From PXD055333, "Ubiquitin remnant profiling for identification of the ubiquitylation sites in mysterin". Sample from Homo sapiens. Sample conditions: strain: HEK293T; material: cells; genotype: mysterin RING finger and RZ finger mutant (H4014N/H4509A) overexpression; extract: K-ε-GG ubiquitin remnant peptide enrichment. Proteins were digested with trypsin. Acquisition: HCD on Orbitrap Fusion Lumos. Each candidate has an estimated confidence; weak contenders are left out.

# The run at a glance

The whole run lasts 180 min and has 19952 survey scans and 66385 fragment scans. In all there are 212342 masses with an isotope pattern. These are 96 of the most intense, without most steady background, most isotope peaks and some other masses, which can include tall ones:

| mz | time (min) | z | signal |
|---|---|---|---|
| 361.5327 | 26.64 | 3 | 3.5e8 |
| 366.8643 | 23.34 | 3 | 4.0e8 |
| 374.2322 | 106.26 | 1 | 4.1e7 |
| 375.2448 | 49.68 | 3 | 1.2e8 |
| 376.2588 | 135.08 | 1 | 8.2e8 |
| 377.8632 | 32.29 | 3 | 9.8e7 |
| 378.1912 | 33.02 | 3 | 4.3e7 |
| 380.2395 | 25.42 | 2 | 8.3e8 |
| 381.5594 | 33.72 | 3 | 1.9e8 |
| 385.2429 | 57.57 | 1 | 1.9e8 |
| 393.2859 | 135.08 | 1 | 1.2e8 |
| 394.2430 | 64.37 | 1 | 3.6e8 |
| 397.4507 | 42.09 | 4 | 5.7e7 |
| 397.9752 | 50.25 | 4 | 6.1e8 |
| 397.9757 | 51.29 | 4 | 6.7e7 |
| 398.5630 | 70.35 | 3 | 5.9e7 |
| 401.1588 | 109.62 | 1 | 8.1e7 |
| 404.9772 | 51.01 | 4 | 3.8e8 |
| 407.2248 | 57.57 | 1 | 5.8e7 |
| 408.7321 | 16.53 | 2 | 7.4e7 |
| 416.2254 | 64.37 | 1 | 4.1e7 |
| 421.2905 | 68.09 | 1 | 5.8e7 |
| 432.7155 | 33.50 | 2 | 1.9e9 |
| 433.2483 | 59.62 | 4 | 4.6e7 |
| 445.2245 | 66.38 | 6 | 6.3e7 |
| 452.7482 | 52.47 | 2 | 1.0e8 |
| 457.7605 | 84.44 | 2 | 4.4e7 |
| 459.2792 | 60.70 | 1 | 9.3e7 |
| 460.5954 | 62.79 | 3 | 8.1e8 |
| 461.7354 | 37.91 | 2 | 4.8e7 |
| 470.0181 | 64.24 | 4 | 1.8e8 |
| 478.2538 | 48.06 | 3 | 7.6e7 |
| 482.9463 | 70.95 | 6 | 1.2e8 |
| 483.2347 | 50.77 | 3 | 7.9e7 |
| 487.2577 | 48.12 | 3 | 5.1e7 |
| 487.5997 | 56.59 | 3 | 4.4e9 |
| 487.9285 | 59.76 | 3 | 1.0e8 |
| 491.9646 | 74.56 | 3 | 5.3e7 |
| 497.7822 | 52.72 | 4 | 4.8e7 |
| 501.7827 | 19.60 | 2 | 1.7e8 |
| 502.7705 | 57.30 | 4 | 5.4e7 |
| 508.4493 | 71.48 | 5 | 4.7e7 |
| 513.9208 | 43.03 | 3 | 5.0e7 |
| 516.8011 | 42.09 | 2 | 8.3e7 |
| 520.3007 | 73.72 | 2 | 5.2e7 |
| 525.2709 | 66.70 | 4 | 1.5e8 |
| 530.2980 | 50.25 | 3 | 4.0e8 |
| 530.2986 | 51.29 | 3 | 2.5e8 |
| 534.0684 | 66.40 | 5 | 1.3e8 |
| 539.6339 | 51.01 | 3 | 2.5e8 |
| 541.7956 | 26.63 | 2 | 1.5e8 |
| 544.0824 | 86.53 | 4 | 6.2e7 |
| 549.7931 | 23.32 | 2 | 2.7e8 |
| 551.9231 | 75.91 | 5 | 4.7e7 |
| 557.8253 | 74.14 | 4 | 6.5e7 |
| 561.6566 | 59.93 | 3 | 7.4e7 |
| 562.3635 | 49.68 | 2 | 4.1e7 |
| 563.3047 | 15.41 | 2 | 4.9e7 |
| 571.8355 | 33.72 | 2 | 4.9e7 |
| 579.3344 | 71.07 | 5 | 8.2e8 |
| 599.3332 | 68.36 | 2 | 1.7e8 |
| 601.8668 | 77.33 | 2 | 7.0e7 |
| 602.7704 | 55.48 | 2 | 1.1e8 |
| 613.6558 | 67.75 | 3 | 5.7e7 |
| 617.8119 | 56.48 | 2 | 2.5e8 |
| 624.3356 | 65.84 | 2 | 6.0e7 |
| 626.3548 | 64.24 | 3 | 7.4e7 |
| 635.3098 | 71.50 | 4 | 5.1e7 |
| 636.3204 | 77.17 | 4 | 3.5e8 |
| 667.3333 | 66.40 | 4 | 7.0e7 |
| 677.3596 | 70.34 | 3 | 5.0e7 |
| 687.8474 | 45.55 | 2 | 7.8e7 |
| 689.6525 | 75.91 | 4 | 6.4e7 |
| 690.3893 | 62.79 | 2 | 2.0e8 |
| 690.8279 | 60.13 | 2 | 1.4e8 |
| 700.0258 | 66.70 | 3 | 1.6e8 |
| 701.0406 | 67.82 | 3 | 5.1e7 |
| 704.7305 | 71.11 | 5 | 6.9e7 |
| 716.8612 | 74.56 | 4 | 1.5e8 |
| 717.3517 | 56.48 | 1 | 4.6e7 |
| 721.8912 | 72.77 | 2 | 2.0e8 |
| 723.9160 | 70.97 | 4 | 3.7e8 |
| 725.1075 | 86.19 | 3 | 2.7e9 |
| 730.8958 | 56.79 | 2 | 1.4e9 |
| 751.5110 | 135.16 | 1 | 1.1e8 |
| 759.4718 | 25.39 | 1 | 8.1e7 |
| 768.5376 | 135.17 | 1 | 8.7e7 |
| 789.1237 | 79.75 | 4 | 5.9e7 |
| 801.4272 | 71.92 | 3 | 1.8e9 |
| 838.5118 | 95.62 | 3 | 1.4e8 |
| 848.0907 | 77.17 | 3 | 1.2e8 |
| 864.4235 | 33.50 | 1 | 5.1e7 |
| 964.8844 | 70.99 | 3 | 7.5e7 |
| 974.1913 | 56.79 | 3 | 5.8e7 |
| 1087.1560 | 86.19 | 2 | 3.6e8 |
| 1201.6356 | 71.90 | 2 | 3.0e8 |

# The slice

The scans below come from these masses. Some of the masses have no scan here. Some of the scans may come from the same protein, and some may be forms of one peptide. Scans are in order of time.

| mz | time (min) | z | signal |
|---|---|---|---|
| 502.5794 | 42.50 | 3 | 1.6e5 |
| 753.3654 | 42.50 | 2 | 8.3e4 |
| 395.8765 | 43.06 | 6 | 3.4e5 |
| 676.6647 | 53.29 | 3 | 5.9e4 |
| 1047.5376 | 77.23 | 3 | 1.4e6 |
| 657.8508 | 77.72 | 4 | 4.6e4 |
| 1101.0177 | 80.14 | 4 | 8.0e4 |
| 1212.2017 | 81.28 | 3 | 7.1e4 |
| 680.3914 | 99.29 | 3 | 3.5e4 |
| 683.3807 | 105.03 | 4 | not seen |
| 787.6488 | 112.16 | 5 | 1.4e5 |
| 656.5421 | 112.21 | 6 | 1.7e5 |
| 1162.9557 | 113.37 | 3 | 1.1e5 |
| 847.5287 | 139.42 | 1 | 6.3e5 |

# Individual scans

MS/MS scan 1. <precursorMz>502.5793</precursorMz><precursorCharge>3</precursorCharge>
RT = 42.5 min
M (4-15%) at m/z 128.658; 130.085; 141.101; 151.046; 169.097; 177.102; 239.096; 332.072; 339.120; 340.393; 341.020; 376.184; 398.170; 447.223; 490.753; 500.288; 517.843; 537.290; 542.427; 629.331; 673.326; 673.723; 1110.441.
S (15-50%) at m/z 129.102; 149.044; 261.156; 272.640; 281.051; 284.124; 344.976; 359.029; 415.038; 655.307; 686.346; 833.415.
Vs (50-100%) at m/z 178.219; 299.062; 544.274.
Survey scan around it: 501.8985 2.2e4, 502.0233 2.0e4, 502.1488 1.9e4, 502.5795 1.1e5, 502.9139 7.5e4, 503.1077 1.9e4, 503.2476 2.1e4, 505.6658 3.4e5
Top hit: K(+114.04)GTVEGFEPADNK
Confidence: near certain
Protein: Signal recognition particle 14 kDa protein (SRP14, P37108)
Interpreted peaks: y2 at 261.156 | y3 at 376.184 | y4 at 447.223 | y5 at 544.274 | y5 2+ at 272.640 | y6 at 673.326 | b4 at 500.288 | b5 at 629.331 | b6 at 686.346 | b7 at 833.415 | y1-H2O at 129.102 | y1-NH3 at 130.085 | y6-H2O at 655.307 | internal-PAD at 284.124 | internal-PADN at 398.170

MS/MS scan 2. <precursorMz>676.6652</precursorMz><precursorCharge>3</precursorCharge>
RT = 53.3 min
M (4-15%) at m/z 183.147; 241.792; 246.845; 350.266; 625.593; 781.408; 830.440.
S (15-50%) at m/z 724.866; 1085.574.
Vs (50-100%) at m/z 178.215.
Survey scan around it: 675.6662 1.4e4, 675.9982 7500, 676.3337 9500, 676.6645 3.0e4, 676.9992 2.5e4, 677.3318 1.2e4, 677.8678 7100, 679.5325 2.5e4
Top hit: (-17.03)-QEEPLPEHPQDGAK(+114.04)LSR
Confidence: toss-up
Protein: Multidrug and toxin extrusion protein 1 (SLC47A1, Q96FL8), if the peptide is right
Interpreted peaks: y9 at 1085.574 | y12 2+ at 724.866 | y13 2+ at 781.408

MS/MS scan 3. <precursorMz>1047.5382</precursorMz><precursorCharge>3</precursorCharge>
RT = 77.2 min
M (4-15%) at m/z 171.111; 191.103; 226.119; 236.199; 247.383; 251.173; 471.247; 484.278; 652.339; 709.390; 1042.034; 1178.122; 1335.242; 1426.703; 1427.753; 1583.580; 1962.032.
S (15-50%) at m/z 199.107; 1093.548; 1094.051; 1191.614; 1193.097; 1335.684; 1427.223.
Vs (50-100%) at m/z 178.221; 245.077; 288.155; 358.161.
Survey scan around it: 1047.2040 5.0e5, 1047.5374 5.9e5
Top hit: no peptide assigned

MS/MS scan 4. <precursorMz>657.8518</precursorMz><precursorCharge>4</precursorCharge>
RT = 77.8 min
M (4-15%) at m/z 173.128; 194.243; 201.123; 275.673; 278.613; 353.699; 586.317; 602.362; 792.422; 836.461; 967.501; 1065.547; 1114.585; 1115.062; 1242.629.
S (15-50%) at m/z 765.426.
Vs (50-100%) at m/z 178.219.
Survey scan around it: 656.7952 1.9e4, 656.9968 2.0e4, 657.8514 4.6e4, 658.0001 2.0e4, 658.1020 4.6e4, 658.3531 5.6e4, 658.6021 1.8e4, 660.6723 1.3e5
Top hit: ISTVVSSK(+114.04)EVNKFQMAYSNLLR
Confidence: likely
Competing matches: ISTVVSSKEVNK(+114.04)FQMAYSNLLR, long shot
The doubt is over which residue is modified.
Protein: Signal recognition particle 14 kDa protein (SRP14, P37108)
Interpreted peaks, taking the likeliest candidate: y5 at 602.362 | y6 at 765.426 | y7 at 836.461 | y8 at 967.501 | y10 at 1242.629 | y13 2+ at 792.422 | y18 2+ at 1114.585 | b2 at 201.123 | a2 at 173.128

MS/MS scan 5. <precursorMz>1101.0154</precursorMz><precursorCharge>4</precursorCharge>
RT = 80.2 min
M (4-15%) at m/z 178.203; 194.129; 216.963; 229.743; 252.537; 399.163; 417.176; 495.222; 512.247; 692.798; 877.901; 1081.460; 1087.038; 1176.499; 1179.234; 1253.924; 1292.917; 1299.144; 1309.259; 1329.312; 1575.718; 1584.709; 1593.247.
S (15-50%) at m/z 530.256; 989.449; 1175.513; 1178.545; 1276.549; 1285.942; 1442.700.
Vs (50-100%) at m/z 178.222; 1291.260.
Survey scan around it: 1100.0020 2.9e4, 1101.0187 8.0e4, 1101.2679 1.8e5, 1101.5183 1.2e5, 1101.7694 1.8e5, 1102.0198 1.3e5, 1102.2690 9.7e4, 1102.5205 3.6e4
Top hit: SGNSALPQDPLHPGC(+57.02)PENLEGILTNDVGK(+114.04)TGEPQSDQQMR
Confidence: toss-up
Protein: Multidrug and toxin extrusion protein 1 (SLC47A1, Q96FL8), if the peptide is right
Interpreted peaks: y8 at 989.449 | y8 2+ at 495.222 | y10 at 1175.513 | y11 at 1276.549 | y13 at 1575.718 | y34 3+ at 1291.260 | b5 at 417.176 | b6 at 530.256 | b5-H2O at 399.163 | b6-H2O at 512.247

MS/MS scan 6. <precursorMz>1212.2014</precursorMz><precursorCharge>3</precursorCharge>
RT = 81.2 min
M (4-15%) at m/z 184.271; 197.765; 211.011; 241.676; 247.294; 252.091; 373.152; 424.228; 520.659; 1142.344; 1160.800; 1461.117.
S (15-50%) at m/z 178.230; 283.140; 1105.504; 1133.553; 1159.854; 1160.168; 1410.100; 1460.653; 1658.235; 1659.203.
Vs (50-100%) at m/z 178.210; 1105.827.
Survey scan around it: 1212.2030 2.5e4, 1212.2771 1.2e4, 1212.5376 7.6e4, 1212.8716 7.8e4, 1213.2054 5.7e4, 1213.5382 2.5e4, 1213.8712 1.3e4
Top hit: no confident match

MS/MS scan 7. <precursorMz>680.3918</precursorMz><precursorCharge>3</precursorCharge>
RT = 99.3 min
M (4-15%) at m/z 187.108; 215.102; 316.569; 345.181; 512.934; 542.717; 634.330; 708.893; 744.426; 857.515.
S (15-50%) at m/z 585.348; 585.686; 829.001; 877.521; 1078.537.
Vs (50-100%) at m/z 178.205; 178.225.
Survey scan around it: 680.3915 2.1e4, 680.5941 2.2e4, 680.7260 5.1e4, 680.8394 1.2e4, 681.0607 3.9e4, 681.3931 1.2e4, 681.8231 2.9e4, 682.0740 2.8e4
Top hit: VDAPGLALLALHWHWVLK
Confidence: toss-up
Protein: Midasin (MDN1, Q9NU22), if the peptide is right
Interpreted peaks: y14 2+ at 829.001 | y15 2+ at 877.521 | y15 3+ at 585.348 | b2 at 215.102 | a2 at 187.108 | y15 3+ iso1 at 585.686

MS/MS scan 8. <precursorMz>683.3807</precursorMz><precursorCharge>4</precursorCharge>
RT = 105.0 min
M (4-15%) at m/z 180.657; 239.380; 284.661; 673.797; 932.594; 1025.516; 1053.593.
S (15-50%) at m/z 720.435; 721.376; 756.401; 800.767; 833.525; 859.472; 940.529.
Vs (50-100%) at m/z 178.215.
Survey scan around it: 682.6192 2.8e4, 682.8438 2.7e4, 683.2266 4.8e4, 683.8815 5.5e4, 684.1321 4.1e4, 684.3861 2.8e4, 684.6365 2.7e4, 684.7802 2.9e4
Top hit: VLLHSLGLVGNSVC(+57.02)DILLALHTETR
Confidence: very likely
Protein: Midasin (MDN1, Q9NU22)
Interpreted peaks: y6 at 756.401 | y8 at 940.529 | y9 at 1053.593 | y12 2+ at 721.376 | b7 at 720.435 | b8 at 833.525 | b9 at 932.594

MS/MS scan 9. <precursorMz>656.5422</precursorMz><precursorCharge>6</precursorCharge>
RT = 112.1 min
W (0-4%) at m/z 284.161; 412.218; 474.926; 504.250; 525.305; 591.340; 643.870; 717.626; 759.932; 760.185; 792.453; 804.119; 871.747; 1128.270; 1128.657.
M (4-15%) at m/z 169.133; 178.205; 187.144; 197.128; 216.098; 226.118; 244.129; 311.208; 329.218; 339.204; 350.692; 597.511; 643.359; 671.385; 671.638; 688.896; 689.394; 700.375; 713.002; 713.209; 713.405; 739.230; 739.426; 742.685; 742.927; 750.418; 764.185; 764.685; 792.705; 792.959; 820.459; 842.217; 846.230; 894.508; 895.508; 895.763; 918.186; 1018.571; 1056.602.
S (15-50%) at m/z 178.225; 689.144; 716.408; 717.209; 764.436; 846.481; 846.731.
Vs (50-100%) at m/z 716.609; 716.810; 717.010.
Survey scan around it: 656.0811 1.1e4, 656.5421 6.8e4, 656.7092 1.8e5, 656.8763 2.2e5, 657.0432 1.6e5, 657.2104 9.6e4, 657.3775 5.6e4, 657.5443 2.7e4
Top hit: AATIPVSQISTIAGSKLKEIFDKIHSLLSGKPVQSGGR
Confidence: toss-up
Protein: mRNA export factor GLE1 (GLE1, Q53GS7), if the peptide is right
Interpreted peaks: y5 at 504.250 | y7 at 700.375 | y7 2+ at 350.692 | y13 2+ at 643.359 | y14 3+ at 474.926 | y23 3+ at 846.481 | y25 3+ at 894.508 | y26 3+ at 918.186 | y29 3+ at 1018.571 | b3 at 244.129 | y12-NH3 2+ at 591.340 | y15-NH3 2+ at 759.932 | b3-H2O at 226.118 | b4-H2O at 339.204 | b8-H2O at 750.418

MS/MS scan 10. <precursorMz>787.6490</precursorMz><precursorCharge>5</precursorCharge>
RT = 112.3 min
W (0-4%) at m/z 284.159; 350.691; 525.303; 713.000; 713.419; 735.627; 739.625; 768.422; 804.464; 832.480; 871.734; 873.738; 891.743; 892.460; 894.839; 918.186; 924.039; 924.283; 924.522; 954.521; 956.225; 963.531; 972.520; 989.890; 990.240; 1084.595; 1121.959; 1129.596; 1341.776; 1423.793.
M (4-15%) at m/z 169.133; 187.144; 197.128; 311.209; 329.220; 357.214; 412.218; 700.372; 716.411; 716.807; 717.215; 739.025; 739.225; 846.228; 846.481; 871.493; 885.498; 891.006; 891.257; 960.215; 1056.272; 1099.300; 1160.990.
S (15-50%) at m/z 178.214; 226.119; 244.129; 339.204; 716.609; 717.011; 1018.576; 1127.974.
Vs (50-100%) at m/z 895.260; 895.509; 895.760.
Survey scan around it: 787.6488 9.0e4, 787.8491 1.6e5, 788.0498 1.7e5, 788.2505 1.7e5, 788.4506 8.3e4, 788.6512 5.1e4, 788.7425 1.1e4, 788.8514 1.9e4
Top hit: AATIPVSQISTIAGSKLKEIFDKIHSLLSGKPVQSGGR
Confidence: very likely
Protein: mRNA export factor GLE1 (GLE1, Q53GS7)
Interpreted peaks: y7 at 700.372 | y7 2+ at 350.691 | y9 at 885.498 | y10 at 972.520 | y16 2+ at 832.480 | y18 2+ at 963.531 | y20 2+ at 1084.595 | y23 3+ at 846.481 | y26 3+ at 918.186 | y29 3+ at 1018.576 | y30 3+ at 1056.272 | y32 3+ at 1127.974 | y33 3+ at 1160.990 | y35 5+ at 739.025 | b3 at 244.129 | b4 at 357.214 | b8 at 768.422 | y10-H2O at 954.521 | b3-H2O at 226.119 | b4-H2O at 339.204 | a4 at 329.220 | internal-PVS at 284.159 | internal-PVSQ at 412.218 | internal-PVSQI at 525.303 | y35 5+ iso1 at 739.225

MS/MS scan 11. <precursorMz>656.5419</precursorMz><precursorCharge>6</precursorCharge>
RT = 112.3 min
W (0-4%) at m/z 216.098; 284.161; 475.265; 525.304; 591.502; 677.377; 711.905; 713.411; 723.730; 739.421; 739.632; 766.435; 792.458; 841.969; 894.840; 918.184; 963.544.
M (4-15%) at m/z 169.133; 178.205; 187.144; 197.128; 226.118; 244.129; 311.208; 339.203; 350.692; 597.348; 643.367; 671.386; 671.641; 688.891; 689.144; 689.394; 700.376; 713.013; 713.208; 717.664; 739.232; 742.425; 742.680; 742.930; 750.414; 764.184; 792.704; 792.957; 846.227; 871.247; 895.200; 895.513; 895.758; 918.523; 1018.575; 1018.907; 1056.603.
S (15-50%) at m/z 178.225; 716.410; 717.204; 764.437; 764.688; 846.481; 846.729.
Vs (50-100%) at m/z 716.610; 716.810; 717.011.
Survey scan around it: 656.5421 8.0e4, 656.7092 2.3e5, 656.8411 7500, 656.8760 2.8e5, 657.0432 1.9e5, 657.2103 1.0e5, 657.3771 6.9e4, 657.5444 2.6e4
Same neutral mass as scan 10, at another charge and at about the same time. Recurring here: scan 10's b3, y7, y7 2+, y18 2+, y23 3+, y26 3+ and y29 3+.
Top hit: AATIPVSQISTIAGSKLKEIFDKIHSLLSGKPVQSGGR
Confidence: toss-up
Protein: mRNA export factor GLE1 (GLE1, Q53GS7), if the peptide is right
Interpreted peaks: y7 at 700.376 | y7 2+ at 350.692 | y13 2+ at 643.367 | y14 2+ at 711.905 | y18 2+ at 963.544 | y23 3+ at 846.481 | y26 3+ at 918.184 | y29 3+ at 1018.575 | b3 at 244.129 | b3-H2O at 226.118 | b4-H2O at 339.203 | b8-H2O at 750.414 | y26 3+ iso1 at 918.523 | y29 3+ iso1 at 1018.907

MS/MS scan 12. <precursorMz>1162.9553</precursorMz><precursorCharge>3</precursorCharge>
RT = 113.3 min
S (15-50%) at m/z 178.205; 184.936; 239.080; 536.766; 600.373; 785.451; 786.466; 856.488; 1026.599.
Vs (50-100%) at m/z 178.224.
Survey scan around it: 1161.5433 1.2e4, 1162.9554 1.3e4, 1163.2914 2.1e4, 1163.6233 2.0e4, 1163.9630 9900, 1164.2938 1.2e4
Top hit: GYSFSLTTFSPSGKLVQIEYALAAVAGGAPSVGIK
Confidence: toss-up
Protein: Proteasome subunit alpha type-2 (PSMA2, P25787), if the peptide is right
Interpreted peaks: y6 at 600.373 | y9 at 785.451 | y10 at 856.488 | y12 at 1026.599

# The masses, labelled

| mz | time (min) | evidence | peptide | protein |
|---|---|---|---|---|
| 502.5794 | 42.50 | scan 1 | K(+114.04)GTVEGFEPADNK | SRP14 |
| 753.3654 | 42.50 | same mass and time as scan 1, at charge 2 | K(+114.04)GTVEGFEPADNK | SRP14 |
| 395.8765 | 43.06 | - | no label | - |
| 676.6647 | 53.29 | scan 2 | (-17.03)-QEEPLPEHPQDGAK(+114.04)LSR (uncertain) | SLC47A1, if the peptide is right |
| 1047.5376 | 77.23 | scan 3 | no label | - |
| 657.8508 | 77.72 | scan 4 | ISTVVSSK(+114.04)EVNKFQMAYSNLLR (site uncertain) | SRP14 |
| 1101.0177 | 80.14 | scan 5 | SGNSALPQDPLHPGC(+57.02)PENLEGILTNDVGK(+114.04)TGEPQSDQQMR (uncertain) | SLC47A1, if the peptide is right |
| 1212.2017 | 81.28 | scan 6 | no label | - |
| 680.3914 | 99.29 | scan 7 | VDAPGLALLALHWHWVLK (uncertain) | MDN1, if the peptide is right |
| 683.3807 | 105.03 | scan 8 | VLLHSLGLVGNSVC(+57.02)DILLALHTETR | MDN1 |
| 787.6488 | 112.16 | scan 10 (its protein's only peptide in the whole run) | AATIPVSQISTIAGSKLKEIFDKIHSLLSGKPVQSGGR | GLE1 (rests on one peptide) |
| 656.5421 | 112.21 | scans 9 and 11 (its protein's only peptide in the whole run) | AATIPVSQISTIAGSKLKEIFDKIHSLLSGKPVQSGGR (uncertain) | GLE1, if the peptide is right (rests on one peptide) |
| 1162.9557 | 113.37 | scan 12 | GYSFSLTTFSPSGKLVQIEYALAAVAGGAPSVGIK (uncertain) | PSMA2, if the peptide is right |
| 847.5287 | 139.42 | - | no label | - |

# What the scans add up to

- Scans 1 and 4: 2 peptides of Signal recognition particle 14 kDa protein (SRP14, P37108). These scans cover residues 43-55 and 67-88 of its 136 residues.